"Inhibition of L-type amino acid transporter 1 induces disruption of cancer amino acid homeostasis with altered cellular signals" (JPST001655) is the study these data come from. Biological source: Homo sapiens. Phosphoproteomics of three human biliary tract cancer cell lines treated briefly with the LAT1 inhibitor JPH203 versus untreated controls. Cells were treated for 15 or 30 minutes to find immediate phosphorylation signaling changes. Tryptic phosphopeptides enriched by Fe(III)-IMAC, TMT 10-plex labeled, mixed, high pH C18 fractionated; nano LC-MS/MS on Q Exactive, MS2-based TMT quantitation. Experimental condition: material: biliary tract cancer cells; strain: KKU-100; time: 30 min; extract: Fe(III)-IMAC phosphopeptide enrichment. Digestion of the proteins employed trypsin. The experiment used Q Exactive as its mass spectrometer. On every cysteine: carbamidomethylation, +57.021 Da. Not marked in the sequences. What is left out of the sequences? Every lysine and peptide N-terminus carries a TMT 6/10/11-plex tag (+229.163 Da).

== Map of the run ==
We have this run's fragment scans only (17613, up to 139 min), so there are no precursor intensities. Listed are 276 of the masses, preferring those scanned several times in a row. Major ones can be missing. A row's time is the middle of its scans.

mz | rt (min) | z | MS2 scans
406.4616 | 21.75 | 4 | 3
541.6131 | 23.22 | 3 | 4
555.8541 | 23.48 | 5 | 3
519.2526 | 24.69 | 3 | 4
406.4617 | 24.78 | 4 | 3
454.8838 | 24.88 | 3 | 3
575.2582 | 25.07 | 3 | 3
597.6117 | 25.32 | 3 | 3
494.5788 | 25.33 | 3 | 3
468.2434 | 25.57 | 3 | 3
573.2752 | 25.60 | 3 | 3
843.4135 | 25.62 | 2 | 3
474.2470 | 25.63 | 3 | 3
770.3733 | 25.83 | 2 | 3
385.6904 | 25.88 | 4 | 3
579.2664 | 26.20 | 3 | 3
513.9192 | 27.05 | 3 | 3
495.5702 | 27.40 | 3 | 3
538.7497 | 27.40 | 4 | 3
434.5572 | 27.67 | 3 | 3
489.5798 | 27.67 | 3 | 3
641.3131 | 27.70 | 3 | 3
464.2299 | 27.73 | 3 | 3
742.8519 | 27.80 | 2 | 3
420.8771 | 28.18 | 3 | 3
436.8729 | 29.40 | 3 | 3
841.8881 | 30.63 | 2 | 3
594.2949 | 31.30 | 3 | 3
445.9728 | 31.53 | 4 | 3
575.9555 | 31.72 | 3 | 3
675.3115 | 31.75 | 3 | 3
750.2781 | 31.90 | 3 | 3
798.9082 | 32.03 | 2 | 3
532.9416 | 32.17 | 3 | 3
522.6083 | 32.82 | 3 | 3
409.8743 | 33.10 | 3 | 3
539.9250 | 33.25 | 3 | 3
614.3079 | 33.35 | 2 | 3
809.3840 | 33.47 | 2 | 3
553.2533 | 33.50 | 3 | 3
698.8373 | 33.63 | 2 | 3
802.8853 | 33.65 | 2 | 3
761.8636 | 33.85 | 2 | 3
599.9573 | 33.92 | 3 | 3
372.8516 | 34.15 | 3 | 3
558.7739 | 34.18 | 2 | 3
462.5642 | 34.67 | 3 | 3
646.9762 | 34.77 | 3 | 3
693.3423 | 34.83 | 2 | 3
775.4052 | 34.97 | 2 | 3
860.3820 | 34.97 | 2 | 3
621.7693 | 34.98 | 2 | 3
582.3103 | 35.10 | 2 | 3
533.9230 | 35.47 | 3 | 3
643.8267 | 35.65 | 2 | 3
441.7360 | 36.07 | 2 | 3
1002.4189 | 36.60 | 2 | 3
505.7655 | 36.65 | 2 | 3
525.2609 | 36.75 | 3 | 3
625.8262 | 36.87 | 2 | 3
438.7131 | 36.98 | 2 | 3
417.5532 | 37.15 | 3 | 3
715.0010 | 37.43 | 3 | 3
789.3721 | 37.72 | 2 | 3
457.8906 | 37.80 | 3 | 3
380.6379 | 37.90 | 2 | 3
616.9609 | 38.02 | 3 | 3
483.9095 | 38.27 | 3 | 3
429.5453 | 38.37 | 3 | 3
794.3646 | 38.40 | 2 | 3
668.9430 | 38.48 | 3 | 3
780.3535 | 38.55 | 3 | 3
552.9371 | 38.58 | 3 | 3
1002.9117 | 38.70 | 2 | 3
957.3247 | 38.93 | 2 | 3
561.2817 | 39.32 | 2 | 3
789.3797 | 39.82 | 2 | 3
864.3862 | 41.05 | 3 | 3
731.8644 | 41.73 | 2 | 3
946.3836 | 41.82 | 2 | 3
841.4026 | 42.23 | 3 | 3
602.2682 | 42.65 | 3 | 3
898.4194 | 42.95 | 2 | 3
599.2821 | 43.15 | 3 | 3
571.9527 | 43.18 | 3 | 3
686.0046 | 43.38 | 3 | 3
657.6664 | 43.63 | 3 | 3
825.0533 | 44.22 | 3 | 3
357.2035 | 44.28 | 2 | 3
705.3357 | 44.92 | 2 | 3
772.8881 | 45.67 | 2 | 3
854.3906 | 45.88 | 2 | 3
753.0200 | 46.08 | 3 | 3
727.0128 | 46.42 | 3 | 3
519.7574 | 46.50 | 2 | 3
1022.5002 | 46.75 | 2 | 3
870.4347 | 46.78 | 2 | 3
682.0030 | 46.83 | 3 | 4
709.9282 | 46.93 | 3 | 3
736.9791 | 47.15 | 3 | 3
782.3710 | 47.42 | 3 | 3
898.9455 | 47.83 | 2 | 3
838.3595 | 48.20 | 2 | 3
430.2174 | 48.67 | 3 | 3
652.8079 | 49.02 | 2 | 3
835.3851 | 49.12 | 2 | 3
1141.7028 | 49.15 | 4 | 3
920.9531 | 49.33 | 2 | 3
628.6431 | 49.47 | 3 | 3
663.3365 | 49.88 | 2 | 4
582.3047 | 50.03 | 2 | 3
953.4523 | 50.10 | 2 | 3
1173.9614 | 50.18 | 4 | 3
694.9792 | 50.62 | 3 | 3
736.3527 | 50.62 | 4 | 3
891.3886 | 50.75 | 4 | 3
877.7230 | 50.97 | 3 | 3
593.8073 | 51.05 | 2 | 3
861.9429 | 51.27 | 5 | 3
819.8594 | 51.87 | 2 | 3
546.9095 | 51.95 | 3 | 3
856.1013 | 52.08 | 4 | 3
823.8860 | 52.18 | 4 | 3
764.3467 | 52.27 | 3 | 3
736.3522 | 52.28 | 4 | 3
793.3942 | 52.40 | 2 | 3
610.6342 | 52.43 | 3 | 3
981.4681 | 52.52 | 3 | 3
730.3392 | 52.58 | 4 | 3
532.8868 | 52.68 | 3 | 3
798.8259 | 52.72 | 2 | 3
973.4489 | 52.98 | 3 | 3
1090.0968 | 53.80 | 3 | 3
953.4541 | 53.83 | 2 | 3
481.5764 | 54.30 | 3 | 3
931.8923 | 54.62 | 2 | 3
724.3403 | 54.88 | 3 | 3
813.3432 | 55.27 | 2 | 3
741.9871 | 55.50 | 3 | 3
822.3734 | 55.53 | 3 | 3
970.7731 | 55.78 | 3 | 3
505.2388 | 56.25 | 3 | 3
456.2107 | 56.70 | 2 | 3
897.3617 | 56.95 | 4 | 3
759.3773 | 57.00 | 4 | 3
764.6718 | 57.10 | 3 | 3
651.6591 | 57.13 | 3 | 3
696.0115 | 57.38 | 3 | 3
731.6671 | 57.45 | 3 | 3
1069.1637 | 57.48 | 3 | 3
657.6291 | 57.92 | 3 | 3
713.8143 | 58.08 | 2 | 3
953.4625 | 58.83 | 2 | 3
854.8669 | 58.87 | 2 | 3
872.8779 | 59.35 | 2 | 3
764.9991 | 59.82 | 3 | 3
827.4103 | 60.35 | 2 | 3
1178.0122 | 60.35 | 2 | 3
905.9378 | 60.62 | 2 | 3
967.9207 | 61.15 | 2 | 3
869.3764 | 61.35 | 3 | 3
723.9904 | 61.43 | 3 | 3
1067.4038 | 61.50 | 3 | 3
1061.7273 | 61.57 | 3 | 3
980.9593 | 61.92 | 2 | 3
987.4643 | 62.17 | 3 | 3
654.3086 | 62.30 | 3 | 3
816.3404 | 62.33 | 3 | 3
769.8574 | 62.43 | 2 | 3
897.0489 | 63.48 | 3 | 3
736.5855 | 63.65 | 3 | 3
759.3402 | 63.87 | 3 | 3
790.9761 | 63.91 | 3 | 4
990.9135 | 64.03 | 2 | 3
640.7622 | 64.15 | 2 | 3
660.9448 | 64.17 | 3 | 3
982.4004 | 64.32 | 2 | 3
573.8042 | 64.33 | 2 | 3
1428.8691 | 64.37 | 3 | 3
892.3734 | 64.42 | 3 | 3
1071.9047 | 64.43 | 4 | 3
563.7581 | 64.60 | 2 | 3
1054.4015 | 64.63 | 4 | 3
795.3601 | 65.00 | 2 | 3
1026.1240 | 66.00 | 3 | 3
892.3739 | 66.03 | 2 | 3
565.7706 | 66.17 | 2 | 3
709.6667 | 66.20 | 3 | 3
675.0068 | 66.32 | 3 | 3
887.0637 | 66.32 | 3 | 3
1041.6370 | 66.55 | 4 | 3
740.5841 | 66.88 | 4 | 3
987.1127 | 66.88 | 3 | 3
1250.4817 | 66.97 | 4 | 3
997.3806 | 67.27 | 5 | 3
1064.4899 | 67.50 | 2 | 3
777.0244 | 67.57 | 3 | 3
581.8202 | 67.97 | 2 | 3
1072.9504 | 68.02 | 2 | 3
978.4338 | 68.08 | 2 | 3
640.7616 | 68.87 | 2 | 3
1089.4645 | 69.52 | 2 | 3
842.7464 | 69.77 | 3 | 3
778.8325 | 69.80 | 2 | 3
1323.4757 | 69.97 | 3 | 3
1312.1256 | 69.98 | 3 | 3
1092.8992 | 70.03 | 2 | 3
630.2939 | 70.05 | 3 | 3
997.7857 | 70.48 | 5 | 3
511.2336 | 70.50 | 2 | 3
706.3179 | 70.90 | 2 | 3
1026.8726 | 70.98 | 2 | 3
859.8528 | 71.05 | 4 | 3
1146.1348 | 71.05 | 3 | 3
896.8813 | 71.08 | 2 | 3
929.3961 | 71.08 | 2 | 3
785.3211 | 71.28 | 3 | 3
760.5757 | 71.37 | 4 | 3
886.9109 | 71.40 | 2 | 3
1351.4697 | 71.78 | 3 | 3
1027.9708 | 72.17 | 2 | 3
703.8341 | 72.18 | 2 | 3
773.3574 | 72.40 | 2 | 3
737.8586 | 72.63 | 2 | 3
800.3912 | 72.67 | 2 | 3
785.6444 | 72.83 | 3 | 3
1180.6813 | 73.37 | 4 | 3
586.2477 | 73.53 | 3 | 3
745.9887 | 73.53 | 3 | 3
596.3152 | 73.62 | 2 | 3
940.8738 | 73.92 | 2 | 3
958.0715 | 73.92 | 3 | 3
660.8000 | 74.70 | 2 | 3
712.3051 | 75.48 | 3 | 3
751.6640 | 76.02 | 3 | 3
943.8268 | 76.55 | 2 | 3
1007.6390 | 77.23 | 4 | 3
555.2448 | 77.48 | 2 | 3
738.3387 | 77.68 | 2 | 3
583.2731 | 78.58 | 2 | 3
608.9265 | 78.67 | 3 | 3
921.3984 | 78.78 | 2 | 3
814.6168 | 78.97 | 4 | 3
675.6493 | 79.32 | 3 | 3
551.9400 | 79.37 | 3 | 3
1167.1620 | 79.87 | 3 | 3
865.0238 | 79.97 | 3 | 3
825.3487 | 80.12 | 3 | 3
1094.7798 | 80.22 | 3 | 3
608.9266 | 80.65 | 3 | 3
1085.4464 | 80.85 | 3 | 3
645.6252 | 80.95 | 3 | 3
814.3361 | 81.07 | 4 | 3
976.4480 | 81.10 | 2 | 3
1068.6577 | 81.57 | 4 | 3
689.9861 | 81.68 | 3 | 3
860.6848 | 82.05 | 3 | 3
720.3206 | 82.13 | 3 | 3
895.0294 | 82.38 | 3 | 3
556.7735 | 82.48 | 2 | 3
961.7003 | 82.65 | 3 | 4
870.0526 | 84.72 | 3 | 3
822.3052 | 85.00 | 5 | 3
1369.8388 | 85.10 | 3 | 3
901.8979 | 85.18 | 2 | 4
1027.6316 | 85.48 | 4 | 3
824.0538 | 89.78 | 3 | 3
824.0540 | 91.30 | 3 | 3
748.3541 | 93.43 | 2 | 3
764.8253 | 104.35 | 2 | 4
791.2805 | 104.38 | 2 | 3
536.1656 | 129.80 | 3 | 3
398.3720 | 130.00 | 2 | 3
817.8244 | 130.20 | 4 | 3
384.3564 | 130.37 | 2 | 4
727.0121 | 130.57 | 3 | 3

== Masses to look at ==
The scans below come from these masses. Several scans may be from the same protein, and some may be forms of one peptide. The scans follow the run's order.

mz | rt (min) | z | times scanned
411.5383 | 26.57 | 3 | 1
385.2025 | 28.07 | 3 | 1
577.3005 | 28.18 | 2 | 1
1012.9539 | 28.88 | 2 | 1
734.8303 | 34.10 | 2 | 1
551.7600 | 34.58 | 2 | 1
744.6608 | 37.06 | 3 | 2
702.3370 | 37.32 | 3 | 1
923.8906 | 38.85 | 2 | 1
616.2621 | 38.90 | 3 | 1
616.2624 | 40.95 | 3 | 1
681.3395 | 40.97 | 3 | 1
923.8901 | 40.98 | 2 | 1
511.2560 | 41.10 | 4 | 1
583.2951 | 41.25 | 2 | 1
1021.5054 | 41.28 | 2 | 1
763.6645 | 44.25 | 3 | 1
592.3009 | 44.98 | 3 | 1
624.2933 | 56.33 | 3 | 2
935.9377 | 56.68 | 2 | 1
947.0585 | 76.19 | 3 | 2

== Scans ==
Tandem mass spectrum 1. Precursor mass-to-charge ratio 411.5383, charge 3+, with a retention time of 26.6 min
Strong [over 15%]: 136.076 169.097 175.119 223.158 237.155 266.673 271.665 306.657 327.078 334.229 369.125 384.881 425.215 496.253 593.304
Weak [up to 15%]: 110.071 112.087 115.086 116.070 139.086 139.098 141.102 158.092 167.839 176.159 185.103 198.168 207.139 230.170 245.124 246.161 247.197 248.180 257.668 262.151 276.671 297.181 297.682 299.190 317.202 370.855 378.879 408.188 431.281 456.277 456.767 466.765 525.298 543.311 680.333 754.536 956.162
Best match: SRS(ph)PAYSR (prob. 0.99)
Fragment assignments: 112.087 -> Imm-R-NH3, 136.076 -> Imm-Y, 158.092 -> y1-NH3, 175.119 -> y1, 230.170 -> tag ion, 237.155 -> b2²⁺, 245.124 -> y2-NH3, 262.151 -> y2, 271.665 -> b3-H3PO4²⁺, 317.202 -> b1, 378.879 -> p-H3PO4³⁺, 408.188 -> y3-NH3, 425.215 -> y3, 456.277 -> b2-NH3, 496.253 -> y4, 593.304 -> y5

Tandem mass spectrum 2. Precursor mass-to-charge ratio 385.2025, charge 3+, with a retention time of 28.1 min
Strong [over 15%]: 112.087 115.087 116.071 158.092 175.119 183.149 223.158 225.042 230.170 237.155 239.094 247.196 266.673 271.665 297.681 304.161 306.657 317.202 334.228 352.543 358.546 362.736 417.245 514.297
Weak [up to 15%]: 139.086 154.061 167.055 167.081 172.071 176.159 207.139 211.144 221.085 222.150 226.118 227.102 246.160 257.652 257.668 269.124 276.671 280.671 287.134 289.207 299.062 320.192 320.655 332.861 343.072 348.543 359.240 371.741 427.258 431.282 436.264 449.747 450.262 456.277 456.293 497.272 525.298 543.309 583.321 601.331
Best match: SRS(ph)PIER (prob. 0.99)
Fragment assignments: 112.087 -> Imm-R-NH3, 158.092 -> y1-NH3, 175.119 -> y1, 230.170 -> tag ion, 237.155 -> b2²⁺, 257.652 -> y4²⁺, 271.665 -> b3-H3PO4²⁺, 287.134 -> y2-NH3, 289.207 -> a1, 304.161 -> y2, 317.202 -> b1, 320.192 -> b4-H3PO4²⁺, 320.655 -> b3²⁺, 352.543 -> p-H3PO4³⁺, 417.245 -> y3, 456.277 -> b2-NH3, 497.272 -> y4-NH3, 514.297 -> y4, 583.321 -> y5-H3PO4

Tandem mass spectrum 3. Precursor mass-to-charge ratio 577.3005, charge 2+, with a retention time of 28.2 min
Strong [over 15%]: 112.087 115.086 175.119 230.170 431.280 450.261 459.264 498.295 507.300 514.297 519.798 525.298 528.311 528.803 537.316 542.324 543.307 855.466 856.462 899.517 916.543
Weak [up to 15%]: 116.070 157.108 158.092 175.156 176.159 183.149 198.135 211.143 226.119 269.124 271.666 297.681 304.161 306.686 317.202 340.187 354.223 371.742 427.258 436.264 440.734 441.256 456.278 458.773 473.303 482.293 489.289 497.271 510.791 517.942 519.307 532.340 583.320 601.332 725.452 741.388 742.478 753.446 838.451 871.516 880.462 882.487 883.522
Same neutral mass as scan 2, at another charge and at about the same time. Recurring here: that scan's b1, y1, y2 and y4.
Best match: SRS(ph)PIER (prob. 0.99)
Fragment assignments: 112.087 -> Imm-R-NH3, 157.108 -> y1-H2O, 158.092 -> y1-NH3, 175.119 -> y1, 230.170 -> tag ion, 304.161 -> y2, 317.202 -> b1, 340.187 -> internal-PIE, 441.256 -> b6-H3PO4²⁺, 456.278 -> b2-NH3, 473.303 -> b2, 497.271 -> y4-NH3, 514.297 -> y4, 528.311 -> p-H3PO4²⁺, 542.324 -> b3-H3PO4, 583.320 -> y5-H3PO4

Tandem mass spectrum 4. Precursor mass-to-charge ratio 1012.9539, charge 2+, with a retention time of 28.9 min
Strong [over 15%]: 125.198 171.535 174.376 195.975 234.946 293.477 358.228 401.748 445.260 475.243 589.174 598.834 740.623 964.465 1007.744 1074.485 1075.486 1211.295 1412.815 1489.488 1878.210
Best match: QSAGPNS(ph)PTGGGGGGGSGGTR (prob. 0.60); or other (prob. 0.40)
Fragment assignments: 358.228 -> b1, 445.260 -> b2, 1074.485 -> y14, 1075.486 -> y14+i

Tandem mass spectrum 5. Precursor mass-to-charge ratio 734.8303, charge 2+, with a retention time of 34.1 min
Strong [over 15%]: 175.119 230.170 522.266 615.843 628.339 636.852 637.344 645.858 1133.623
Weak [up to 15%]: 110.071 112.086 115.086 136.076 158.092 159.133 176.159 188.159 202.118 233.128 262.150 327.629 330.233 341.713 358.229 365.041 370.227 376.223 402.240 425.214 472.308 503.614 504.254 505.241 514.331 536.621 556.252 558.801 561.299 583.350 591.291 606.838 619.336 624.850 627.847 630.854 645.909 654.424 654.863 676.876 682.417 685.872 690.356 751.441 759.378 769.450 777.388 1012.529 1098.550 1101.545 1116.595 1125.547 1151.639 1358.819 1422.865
Best match: QRS(ph)VS(ph)PYSR (prob. 0.99)
Fragment assignments: 112.086 -> Imm-R-NH3, 136.076 -> Imm-Y, 158.092 -> y1-NH3, 175.119 -> y1, 230.170 -> tag ion, 262.150 -> y2, 330.233 -> a1, 341.713 -> b4-H3PO4²⁺, 358.229 -> b1, 425.214 -> y3, 504.254 -> y4-H2O, 505.241 -> y4-NH3, 514.331 -> b2, 522.266 -> y4, 583.350 -> b3-H3PO4, 591.291 -> y5-H3PO4, 682.417 -> b4-H3PO4, 690.356 -> y6-H3PO4

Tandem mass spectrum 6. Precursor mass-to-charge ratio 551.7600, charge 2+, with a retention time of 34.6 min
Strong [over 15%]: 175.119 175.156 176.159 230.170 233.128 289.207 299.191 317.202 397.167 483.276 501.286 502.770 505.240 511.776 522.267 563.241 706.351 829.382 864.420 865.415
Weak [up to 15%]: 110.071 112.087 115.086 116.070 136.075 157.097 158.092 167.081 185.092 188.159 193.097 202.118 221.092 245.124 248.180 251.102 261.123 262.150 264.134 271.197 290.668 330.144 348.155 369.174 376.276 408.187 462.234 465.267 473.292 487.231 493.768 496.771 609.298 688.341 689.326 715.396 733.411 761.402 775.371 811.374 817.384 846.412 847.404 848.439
Best match: S(ph)PSPYSR (prob. 0.99)
Fragment assignments: 112.087 -> Imm-R-NH3, 136.075 -> Imm-Y, 158.092 -> y1-NH3, 175.119 -> y1, 230.170 -> tag ion, 245.124 -> y2-NH3, 262.150 -> y2, 330.144 -> internal-SPY-H2O, 348.155 -> internal-SPY, 369.174 -> a1, 397.167 -> b1, 408.187 -> y3-NH3, 483.276 -> b3-H3PO4, 502.770 -> p-H3PO4²⁺, 505.240 -> y4-NH3, 522.267 -> y4, 563.241 -> b3-H2O, 609.298 -> y5, 688.341 -> y6-H2O, 689.326 -> y6-NH3, 706.351 -> y6

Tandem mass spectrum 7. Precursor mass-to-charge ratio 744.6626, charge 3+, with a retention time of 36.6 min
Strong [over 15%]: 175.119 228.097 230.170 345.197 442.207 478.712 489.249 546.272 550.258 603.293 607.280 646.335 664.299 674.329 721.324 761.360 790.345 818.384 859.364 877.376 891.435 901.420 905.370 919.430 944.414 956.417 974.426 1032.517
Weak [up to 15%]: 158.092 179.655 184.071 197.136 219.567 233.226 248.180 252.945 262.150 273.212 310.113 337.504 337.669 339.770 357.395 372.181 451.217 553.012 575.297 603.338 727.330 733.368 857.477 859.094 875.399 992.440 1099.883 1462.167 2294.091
Best match: DGSGGASGTLQPSS(ph)GGGSSNSR (prob. 0.85); or DGSGGASGTLQPS(ph)SGGGSSNSR (prob. 0.10)
Fragment assignments (best match): 158.092 -> y1-NH3, 175.119 -> y1, 230.170 -> tag ion, 262.150 -> y2, 345.197 -> b1, 489.249 -> b3, 546.272 -> b4, 550.258 -> y5, 575.297 -> a5, 603.293 -> b5, 607.280 -> y6, 646.335 -> a6, 664.299 -> y7, 674.329 -> b6, 721.324 -> y8, 733.368 -> a7, 761.360 -> b7, 790.345 -> y9-H3PO4, 818.384 -> b8, 877.376 -> y10-H3PO4, 891.435 -> a9, 901.420 -> b9-H2O, 919.430 -> b9, 974.426 -> y11-H3PO4, 1032.517 -> b10

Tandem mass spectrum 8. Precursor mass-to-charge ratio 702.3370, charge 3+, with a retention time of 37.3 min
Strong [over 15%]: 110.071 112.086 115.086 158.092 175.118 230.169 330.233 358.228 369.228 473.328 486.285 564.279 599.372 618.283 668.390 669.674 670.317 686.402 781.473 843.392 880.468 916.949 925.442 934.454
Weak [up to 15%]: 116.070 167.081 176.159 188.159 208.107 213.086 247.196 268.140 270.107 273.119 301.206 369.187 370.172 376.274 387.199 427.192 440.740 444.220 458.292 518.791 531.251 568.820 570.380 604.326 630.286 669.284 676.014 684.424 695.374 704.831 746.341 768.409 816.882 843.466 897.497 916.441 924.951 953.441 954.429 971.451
Best match: QQLS(ph)PDRQPQSSGPDR (prob. 0.99)
Fragment assignments: 112.086 -> Imm-R-NH3, 158.092 -> y1-NH3, 175.118 -> y1, 213.086 -> internal-PD, 230.169 -> tag ion, 270.107 -> internal-GPD, 273.119 -> y2-NH3, 330.233 -> a1, 358.228 -> b1, 369.187 -> y3-H2O, 370.172 -> y3-NH3, 387.199 -> y3, 427.192 -> y4-NH3, 444.220 -> y4, 458.292 -> a2, 486.285 -> b2, 518.791 -> b7-H3PO4²⁺, 531.251 -> y5, 564.279 -> y10²⁺, 599.372 -> b3, 618.283 -> y6, 668.390 -> b4-H3PO4, 669.674 -> p-H3PO4³⁺, 670.317 -> y12²⁺, 695.374 -> b10-H3PO4²⁺, 704.831 -> y13-H3PO4²⁺, 746.341 -> y7, 843.392 -> y8, 880.468 -> b6-H3PO4, 916.949 -> b15-H3PO4²⁺, 953.441 -> y9-H2O, 954.429 -> y9-NH3, 971.451 -> y9

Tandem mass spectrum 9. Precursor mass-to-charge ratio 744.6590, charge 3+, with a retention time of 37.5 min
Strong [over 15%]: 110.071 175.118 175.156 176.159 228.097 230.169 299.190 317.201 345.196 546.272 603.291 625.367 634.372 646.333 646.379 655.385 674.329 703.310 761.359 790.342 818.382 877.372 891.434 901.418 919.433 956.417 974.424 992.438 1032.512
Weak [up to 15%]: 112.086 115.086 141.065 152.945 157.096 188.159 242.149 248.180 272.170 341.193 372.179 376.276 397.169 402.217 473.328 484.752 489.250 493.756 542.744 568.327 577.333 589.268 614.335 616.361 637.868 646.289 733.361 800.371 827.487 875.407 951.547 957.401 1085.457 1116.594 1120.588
Best match: DGSGGASGTLQPSSGGGSSNS(ph)R (prob. 0.40); or DGSGGASGTLQPSSGGGSS(ph)NSR (prob. 0.30); or DGSGGASGTLQPSSGGGS(ph)SNSR (prob. 0.25)
Fragment assignments (best match): 112.086 -> Imm-R-NH3, 175.118 -> y1, 230.169 -> tag ion, 242.149 -> internal-LQ, 317.201 -> a1, 345.196 -> b1, 402.217 -> b2, 489.250 -> b3, 546.272 -> b4, 589.268 -> y6-H3PO4, 603.291 -> b5, 646.289 -> y7-H3PO4, 646.333 -> a6, 674.329 -> b6, 703.310 -> y8-H3PO4, 733.361 -> a7, 761.359 -> b7, 790.342 -> y9-H3PO4, 800.371 -> b8-H2O, 818.382 -> b8, 877.372 -> y10-H3PO4, 891.434 -> a9, 901.418 -> b9-H2O, 919.433 -> b9, 974.424 -> y11-H3PO4, 1032.512 -> b10

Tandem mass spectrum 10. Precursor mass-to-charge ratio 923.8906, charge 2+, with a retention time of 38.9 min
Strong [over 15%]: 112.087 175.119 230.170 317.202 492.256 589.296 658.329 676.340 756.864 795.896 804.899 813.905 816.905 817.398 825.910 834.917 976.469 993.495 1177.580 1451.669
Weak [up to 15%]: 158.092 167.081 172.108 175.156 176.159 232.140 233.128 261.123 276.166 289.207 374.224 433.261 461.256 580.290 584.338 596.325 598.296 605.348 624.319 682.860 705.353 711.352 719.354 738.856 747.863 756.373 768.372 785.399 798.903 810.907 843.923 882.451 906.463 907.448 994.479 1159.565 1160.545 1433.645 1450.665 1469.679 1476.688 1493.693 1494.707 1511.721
Best match: SGSYSGRS(ph)PS(ph)PYGR (prob. 0.99)
Fragment assignments: 112.087 -> Imm-R-NH3, 158.092 -> y1-NH3, 175.119 -> y1, 230.170 -> tag ion, 232.140 -> y2, 289.207 -> a1, 317.202 -> b1, 374.224 -> b2, 433.261 -> a3, 461.256 -> b3, 492.256 -> y4, 596.325 -> a4, 624.319 -> b4, 658.329 -> y6-H3PO4, 711.352 -> b5, 768.372 -> b6, 906.463 -> b7-H2O, 907.448 -> b7-NH3, 993.495 -> b8-H3PO4

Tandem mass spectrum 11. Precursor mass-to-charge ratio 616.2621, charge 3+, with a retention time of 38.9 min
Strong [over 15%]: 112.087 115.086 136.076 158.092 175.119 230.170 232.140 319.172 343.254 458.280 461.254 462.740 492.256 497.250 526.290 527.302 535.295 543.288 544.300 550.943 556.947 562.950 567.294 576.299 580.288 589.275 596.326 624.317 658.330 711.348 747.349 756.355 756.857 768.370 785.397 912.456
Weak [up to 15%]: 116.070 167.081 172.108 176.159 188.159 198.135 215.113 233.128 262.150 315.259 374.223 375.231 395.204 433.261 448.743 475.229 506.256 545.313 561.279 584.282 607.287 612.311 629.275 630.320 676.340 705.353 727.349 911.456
Same neutral mass as scan 10, at another charge and at about the same time. Shared peaks include that scan's b2, b3, b4, b5, b6, y1, y2 and y4.
Best match: SGSYSGRS(ph)PS(ph)PYGR (prob. 0.99)
Fragment assignments: 112.087 -> Imm-R-NH3, 136.076 -> Imm-Y, 158.092 -> y1-NH3, 175.119 -> y1, 215.113 -> y2-NH3, 230.170 -> tag ion, 232.140 -> y2, 374.223 -> b2, 395.204 -> y3, 433.261 -> a3, 461.254 -> b3, 462.740 -> b7²⁺, 475.229 -> y4-NH3, 492.256 -> y4, 497.250 -> b8-H3PO4²⁺, 561.279 -> y5-H3PO4, 596.326 -> a4, 624.317 -> b4, 629.275 -> b10-H3PO4²⁺, 658.330 -> y6-H3PO4, 711.348 -> b5, 768.370 -> b6

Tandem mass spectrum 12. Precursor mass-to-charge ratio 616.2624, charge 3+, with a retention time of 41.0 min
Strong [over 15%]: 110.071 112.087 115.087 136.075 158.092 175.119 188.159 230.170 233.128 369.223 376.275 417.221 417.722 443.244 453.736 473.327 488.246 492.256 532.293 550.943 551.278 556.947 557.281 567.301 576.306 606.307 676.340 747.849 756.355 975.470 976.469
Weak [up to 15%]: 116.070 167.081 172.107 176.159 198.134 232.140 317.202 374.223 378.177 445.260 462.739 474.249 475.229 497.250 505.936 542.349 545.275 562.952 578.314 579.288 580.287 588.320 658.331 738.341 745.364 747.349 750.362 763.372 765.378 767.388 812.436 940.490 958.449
Same precursor as scan 11, but 2 min later. A modification may sit on another residue here, which would move the fragments between the two sites. The peaks in common include that scan's b2, y1, y2 and y4.
Best match: SGS(ph)YSGRS(ph)PSPYGR (prob. 0.75); or SGSYS(ph)GRS(ph)PSPYGR (prob. 0.20)
Fragment assignments (best match): 112.087 -> Imm-R-NH3, 136.075 -> Imm-Y, 158.092 -> y1-NH3, 175.119 -> y1, 230.170 -> tag ion, 232.140 -> y2, 317.202 -> b1, 374.223 -> b2, 378.177 -> y3-NH3, 443.244 -> b3-H3PO4, 453.736 -> b7-H3PO4²⁺, 474.249 -> y4-H2O, 475.229 -> y4-NH3, 492.256 -> y4, 579.288 -> y5, 606.307 -> b4-H3PO4, 658.331 -> y6-H2O, 676.340 -> y6, 745.364 -> y7-H3PO4, 750.362 -> b6-H3PO4

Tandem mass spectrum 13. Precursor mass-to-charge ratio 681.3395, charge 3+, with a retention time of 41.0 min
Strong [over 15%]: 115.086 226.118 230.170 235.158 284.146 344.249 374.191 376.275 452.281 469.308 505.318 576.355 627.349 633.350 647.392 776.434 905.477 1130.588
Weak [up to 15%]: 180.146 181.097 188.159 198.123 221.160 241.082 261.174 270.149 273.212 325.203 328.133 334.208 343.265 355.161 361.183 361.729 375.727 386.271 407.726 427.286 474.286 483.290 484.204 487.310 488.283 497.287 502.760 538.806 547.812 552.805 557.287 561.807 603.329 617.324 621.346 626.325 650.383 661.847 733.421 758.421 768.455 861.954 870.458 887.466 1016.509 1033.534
Best match: RT(ph)PTM(ox)PQEEAAEK (prob. 0.99)
Fragment assignments: 198.123 -> internal-PQ-CO, 226.118 -> internal-PQ, 230.170 -> tag ion, 235.158 -> b2-H3PO4²⁺, 284.146 -> b2²⁺, 334.208 -> b4-H3PO4²⁺, 355.161 -> internal-PQE, 374.191 -> b4-H2O²⁺, 376.275 -> y1, 386.271 -> b1, 407.726 -> b5-H3PO4²⁺, 469.308 -> b2-H3PO4, 484.204 -> internal-PQEE, 487.310 -> y2-H2O, 505.318 -> y2, 557.287 -> y8-NH3²⁺, 576.355 -> y3, 647.392 -> y4, 758.421 -> y5-H2O, 776.434 -> y5, 887.466 -> y6-H2O, 905.477 -> y6, 1016.509 -> y7-NH3, 1033.534 -> y7, 1130.588 -> y8

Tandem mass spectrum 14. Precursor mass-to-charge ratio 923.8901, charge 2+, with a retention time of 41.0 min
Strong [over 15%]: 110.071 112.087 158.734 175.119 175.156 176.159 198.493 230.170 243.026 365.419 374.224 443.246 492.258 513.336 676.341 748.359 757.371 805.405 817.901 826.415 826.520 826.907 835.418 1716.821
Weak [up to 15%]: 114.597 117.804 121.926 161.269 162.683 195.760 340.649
The same precursor as scan 10, but 2 min later. A modification may sit on another residue here, which would move the fragments between the two sites. The peaks in common include that scan's b2, y1 and y4.
Best match: SGS(ph)YSGRS(ph)PSPYGR (prob. 0.60); or SGSYS(ph)GRS(ph)PSPYGR (prob. 0.10); or S(ph)GSYSGRS(ph)PSPYGR (prob. 0.05); or other (prob. 0.25)
Fragment assignments (best match): 112.087 -> Imm-R-NH3, 175.119 -> y1, 230.170 -> tag ion, 374.224 -> b2, 443.246 -> b3-H3PO4, 492.258 -> y4, 676.341 -> y6

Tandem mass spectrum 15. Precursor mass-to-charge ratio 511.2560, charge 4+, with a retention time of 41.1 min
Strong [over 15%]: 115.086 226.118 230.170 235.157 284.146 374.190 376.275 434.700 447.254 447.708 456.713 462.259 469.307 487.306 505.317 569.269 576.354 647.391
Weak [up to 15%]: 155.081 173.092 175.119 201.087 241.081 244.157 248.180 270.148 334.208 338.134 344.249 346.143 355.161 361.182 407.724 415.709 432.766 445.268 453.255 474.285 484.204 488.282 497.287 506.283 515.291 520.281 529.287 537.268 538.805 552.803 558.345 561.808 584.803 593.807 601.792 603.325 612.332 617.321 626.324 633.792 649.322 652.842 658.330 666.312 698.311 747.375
The same neutral mass as scan 13, in a different charge state and at about the same time. Shared peaks include that scan's b2²⁺, y1, y2, y3 and y4.
Best match: RT(ph)PTM(ox)PQEEAAEK (prob. 0.99)
Fragment assignments: 173.092 -> internal-EA-CO, 201.087 -> internal-EA, 226.118 -> internal-PQ, 230.170 -> tag ion, 235.157 -> b2-H3PO4²⁺, 244.157 -> y2-H2O²⁺, 284.146 -> b2²⁺, 334.208 -> b4-H3PO4²⁺, 346.143 -> internal-PTM(ox), 355.161 -> internal-PQE, 374.190 -> b4-H2O²⁺, 376.275 -> y1, 407.724 -> b5-H3PO4²⁺, 447.708 -> b5-H2O²⁺, 456.713 -> b5²⁺, 469.307 -> b2-H3PO4, 484.204 -> internal-PQEE, 487.306 -> y2-H2O, 505.317 -> y2, 520.281 -> b7-H3PO4²⁺, 558.345 -> y3-H2O, 569.269 -> b7²⁺, 576.354 -> y3, 584.803 -> b8-H3PO4²⁺, 633.792 -> b8²⁺, 647.391 -> y4, 649.322 -> b9-H3PO4²⁺, 698.311 -> b9²⁺, 747.375 -> b4-H2O

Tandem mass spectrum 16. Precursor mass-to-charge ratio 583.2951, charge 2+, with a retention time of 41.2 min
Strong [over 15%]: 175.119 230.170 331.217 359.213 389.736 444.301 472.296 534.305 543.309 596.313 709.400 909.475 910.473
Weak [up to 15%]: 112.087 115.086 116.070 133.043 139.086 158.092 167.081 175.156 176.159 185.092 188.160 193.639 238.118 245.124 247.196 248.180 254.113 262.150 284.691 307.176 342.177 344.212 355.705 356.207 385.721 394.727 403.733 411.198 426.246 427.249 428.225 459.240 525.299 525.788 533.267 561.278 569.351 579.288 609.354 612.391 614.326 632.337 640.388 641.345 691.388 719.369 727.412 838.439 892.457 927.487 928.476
Best match: EIPAS(ph)PSR (prob. 0.98)
Fragment assignments: 112.087 -> Imm-R-NH3, 158.092 -> y1-NH3, 167.081 -> internal-PS-H2O, 175.119 -> y1, 185.092 -> internal-PS, 230.170 -> tag ion, 245.124 -> y2-NH3, 262.150 -> y2, 331.217 -> a1, 342.177 -> y3-NH3, 359.213 -> b1, 428.225 -> y4-H3PO4, 444.301 -> a2, 472.296 -> b2, 534.305 -> p-H3PO4²⁺, 569.351 -> b3, 596.313 -> y6-H3PO4, 612.391 -> a4, 640.388 -> b4, 709.400 -> b5-H3PO4

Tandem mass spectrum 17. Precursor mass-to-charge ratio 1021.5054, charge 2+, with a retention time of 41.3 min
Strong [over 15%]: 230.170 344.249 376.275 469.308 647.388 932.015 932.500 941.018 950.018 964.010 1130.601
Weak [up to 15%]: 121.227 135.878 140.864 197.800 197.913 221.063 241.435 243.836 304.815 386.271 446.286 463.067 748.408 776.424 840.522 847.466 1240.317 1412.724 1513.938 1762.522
The same neutral mass as scan 13, at another charge and at about the same time. The peaks in common include that scan's b1, y1, y4, y5 and y8.
Best match: RT(ph)PTM(ox)PQEEAAEK (prob. 0.90); or RTPT(ph)M(ox)PQEEAAEK (prob. 0.10)
Fragment assignments (best match): 230.170 -> tag ion, 376.275 -> y1, 386.271 -> b1, 469.308 -> b2-H3PO4, 647.388 -> y4, 776.424 -> y5, 1130.601 -> y8

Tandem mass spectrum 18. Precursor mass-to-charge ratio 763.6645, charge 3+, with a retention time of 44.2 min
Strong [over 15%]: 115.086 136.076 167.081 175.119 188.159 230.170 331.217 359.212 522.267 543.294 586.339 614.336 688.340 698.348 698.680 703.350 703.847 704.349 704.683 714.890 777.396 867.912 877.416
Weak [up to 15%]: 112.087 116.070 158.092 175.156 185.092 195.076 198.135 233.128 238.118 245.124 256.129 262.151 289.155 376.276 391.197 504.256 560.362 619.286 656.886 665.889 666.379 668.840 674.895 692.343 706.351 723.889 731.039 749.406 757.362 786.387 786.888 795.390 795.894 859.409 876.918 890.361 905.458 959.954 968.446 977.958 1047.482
Relative to scan 6, this peptide measures about 1186.47 Da heavier. Recurring here: scan 6's y1, y2 and y4.
Best match: EPSAYQSSTRS(ph)PS(ph)PYSR (prob. 0.95)
Fragment assignments: 112.087 -> Imm-R-NH3, 136.076 -> Imm-Y, 158.092 -> y1-NH3, 167.081 -> internal-PS-H2O, 175.119 -> y1, 185.092 -> internal-PS, 230.170 -> tag ion, 238.118 -> internal-PSA-H2O, 245.124 -> y2-NH3, 256.129 -> internal-PSA, 262.151 -> y2, 331.217 -> a1, 359.212 -> b1, 504.256 -> y4-H2O, 522.267 -> y4, 543.294 -> b3, 586.339 -> a4, 614.336 -> b4, 668.840 -> b10²⁺, 688.340 -> y6-H3PO4, 703.350 -> b11-H3PO4²⁺, 703.847 -> b11-H3PO4²⁺+i, 749.406 -> a5, 777.396 -> b5, 905.458 -> b6

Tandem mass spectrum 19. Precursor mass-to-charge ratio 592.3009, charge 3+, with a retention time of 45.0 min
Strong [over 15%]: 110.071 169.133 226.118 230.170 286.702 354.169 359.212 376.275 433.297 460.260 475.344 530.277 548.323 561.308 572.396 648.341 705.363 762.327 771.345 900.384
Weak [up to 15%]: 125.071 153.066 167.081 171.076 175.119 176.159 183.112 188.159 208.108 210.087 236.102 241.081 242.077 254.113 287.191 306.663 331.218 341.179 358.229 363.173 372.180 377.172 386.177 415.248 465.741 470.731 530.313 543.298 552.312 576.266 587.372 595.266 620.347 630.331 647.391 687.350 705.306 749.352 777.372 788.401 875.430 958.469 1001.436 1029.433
Best match: ETTSGTS(ph)TEPVK (prob. 0.55); or ETTSGTST(ph)EPVK (prob. 0.30); or ETTSGT(ph)STEPVK (prob. 0.15)
Fragment assignments (best match): 230.170 -> tag ion, 286.702 -> y3²⁺, 331.218 -> a1, 359.212 -> b1, 376.275 -> y1, 460.260 -> b2, 475.344 -> y2, 543.298 -> b3-H2O, 561.308 -> b3, 572.396 -> y3, 620.347 -> a4, 630.331 -> b4-H2O, 648.341 -> b4, 687.350 -> b5-H2O, 705.363 -> b5, 788.401 -> b6-H2O, 875.430 -> b7-H3PO4

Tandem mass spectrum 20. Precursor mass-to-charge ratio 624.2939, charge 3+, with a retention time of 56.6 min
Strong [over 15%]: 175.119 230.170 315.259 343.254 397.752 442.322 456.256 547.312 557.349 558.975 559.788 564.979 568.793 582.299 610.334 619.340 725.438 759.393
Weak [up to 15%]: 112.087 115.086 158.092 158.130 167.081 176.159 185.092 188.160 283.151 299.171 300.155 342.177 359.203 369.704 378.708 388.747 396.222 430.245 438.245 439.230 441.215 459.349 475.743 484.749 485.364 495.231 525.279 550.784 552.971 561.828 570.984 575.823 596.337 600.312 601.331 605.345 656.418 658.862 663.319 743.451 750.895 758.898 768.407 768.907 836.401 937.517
Best match: LVDVS(ph)PDRGS(ph)PPSR (prob. 0.99)
Fragment assignments: 112.087 -> Imm-R-NH3, 158.092 -> y1-NH3, 167.081 -> internal-PS-H2O, 175.119 -> y1, 185.092 -> internal-PS, 230.170 -> tag ion, 315.259 -> a1, 342.177 -> y3-NH3, 343.254 -> b1, 359.203 -> y3, 369.704 -> y7-H3PO4²⁺, 438.245 -> y4-H2O, 439.230 -> y4-NH3, 442.322 -> b2, 456.256 -> y4, 475.743 -> y9-H3PO4²⁺, 525.279 -> y5-H3PO4, 547.312 -> b8-H3PO4²⁺, 557.349 -> b3, 575.823 -> b9-H3PO4²⁺, 582.299 -> y6-H3PO4, 656.418 -> b4, 725.438 -> b5-H3PO4, 937.517 -> b7-H3PO4

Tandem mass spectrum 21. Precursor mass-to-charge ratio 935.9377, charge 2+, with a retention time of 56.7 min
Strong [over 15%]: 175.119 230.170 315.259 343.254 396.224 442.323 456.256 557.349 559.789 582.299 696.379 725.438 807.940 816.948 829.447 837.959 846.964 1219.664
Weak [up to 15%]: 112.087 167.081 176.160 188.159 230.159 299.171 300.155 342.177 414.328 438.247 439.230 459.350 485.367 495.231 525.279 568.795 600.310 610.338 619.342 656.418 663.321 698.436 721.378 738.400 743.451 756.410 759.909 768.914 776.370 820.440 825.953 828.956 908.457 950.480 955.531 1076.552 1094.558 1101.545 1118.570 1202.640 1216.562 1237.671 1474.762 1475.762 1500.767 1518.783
The same neutral mass as scan 20, in a different charge state and at about the same time. Shared peaks include scan 20's b1, b2, b3, b4, y1 and y4.
Best match: LVDVS(ph)PDRGS(ph)PPSR (prob. 0.98)
Fragment assignments: 112.087 -> Imm-R-NH3, 175.119 -> y1, 230.170 -> tag ion, 315.259 -> a1, 342.177 -> y3-NH3, 343.254 -> b1, 414.328 -> a2, 438.247 -> y4-H2O, 439.230 -> y4-NH3, 442.323 -> b2, 456.256 -> y4, 525.279 -> y5-H3PO4, 557.349 -> b3, 582.299 -> y6-H3PO4, 656.418 -> b4, 725.438 -> b5-H3PO4, 738.400 -> y7-H3PO4, 950.480 -> y9-H3PO4

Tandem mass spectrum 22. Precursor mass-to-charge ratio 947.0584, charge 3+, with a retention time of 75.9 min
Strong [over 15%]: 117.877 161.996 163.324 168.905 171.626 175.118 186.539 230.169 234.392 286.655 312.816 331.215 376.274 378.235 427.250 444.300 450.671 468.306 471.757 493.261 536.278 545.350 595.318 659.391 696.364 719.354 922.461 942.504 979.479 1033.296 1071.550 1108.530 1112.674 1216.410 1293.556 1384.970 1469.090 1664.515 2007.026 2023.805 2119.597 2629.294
Best match: TITNVS(ph)DEVS(ph)S(ph)EEGPETGYSLR (prob. 0.95)
Fragment assignments: 175.118 -> y1, 230.169 -> tag ion, 331.215 -> b1, 444.300 -> b2, 545.350 -> b3, 595.318 -> y5, 659.391 -> b4, 696.364 -> y6, 922.461 -> y8, 942.504 -> b7-H3PO4, 979.479 -> y9, 1071.550 -> b8-H3PO4, 1108.530 -> y10

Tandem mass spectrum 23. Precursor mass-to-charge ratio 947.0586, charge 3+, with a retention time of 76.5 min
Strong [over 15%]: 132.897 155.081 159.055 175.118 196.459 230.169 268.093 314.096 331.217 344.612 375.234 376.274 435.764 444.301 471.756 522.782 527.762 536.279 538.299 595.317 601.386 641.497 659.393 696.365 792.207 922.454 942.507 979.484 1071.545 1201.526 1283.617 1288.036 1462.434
Same precursor as scan 22. Recurring here: that scan's b1, b2, b4, y1, y5, y6, y8 and y9.
Best match: TITNVS(ph)DEVS(ph)S(ph)EEGPETGYSLR (prob. 0.95)
Fragment assignments: 155.081 -> internal-GP, 175.118 -> y1, 230.169 -> tag ion, 331.217 -> b1, 375.234 -> y3, 444.301 -> b2, 538.299 -> y4, 595.317 -> y5, 659.393 -> b4, 696.365 -> y6, 922.454 -> y8, 942.507 -> b7-H3PO4, 979.484 -> y9, 1071.545 -> b8-H3PO4

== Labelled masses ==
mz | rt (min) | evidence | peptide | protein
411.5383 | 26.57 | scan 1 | SRS(ph)PAYSR | CDK12
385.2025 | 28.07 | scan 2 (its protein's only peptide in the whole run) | SRS(ph)PIER | VGLL4 (rests on one peptide)
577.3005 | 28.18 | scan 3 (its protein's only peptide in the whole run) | SRS(ph)PIER | VGLL4 (rests on one peptide)
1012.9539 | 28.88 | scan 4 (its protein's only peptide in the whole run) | QSAGPNS(ph)PTGGGGGGGSGGTR (uncertain) | ZSWIM8, if the peptide is right (rests on one peptide)
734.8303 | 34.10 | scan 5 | QRS(ph)VS(ph)PYSR | CDK12
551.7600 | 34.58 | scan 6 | S(ph)PSPYSR | CDK12 (or a close relative)
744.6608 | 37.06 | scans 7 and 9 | DGSGGASGTLQPSS(ph)GGGSSNSR (site uncertain) | CDK12
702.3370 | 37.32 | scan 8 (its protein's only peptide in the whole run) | QQLS(ph)PDRQPQSSGPDR | KIF13A (rests on one peptide)
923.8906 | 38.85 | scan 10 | SGSYSGRS(ph)PS(ph)PYGR | CDK12
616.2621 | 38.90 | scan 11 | SGSYSGRS(ph)PS(ph)PYGR | CDK12
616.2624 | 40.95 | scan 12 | SGS(ph)YSGRS(ph)PSPYGR (site uncertain) | CDK12
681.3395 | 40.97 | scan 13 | RT(ph)PTM(ox)PQEEAAEK | a variant or close relative of CDK12
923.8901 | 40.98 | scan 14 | SGS(ph)YSGRS(ph)PSPYGR (uncertain) | CDK12, if the peptide is right
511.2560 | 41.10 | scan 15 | RT(ph)PTM(ox)PQEEAAEK | a variant or close relative of CDK12
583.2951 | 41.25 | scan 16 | EIPAS(ph)PSR | GTSE1
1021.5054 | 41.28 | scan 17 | RT(ph)PTM(ox)PQEEAAEK (site uncertain) | a variant or close relative of CDK12
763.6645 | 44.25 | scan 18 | EPSAYQSSTRS(ph)PS(ph)PYSR | CDK12
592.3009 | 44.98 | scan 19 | ETTSGTS(ph)TEPVK (site uncertain) | CDK12
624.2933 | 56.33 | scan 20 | LVDVS(ph)PDRGS(ph)PPSR | GTSE1
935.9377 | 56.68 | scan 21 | LVDVS(ph)PDRGS(ph)PPSR | GTSE1
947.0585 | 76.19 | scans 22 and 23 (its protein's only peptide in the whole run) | TITNVS(ph)DEVS(ph)S(ph)EEGPETGYSLR | PHTF2 (rests on one peptide)

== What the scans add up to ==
- Scans 1, 5, 6, 7, 9, 10, 11, 12, 13, 15, 17, 18 and 19: 8 peptides of Cyclin-dependent kinase 12 (CDK12, Q9NYV4) or of its close relatives. Scan 14 may belong here too.
- Scans 16, 20 and 21: 2 peptides of G2 and S phase-expressed protein 1 (GTSE1, Q9NYZ3). These scans cover residues 258-265 and 590-603 of its 739 residues.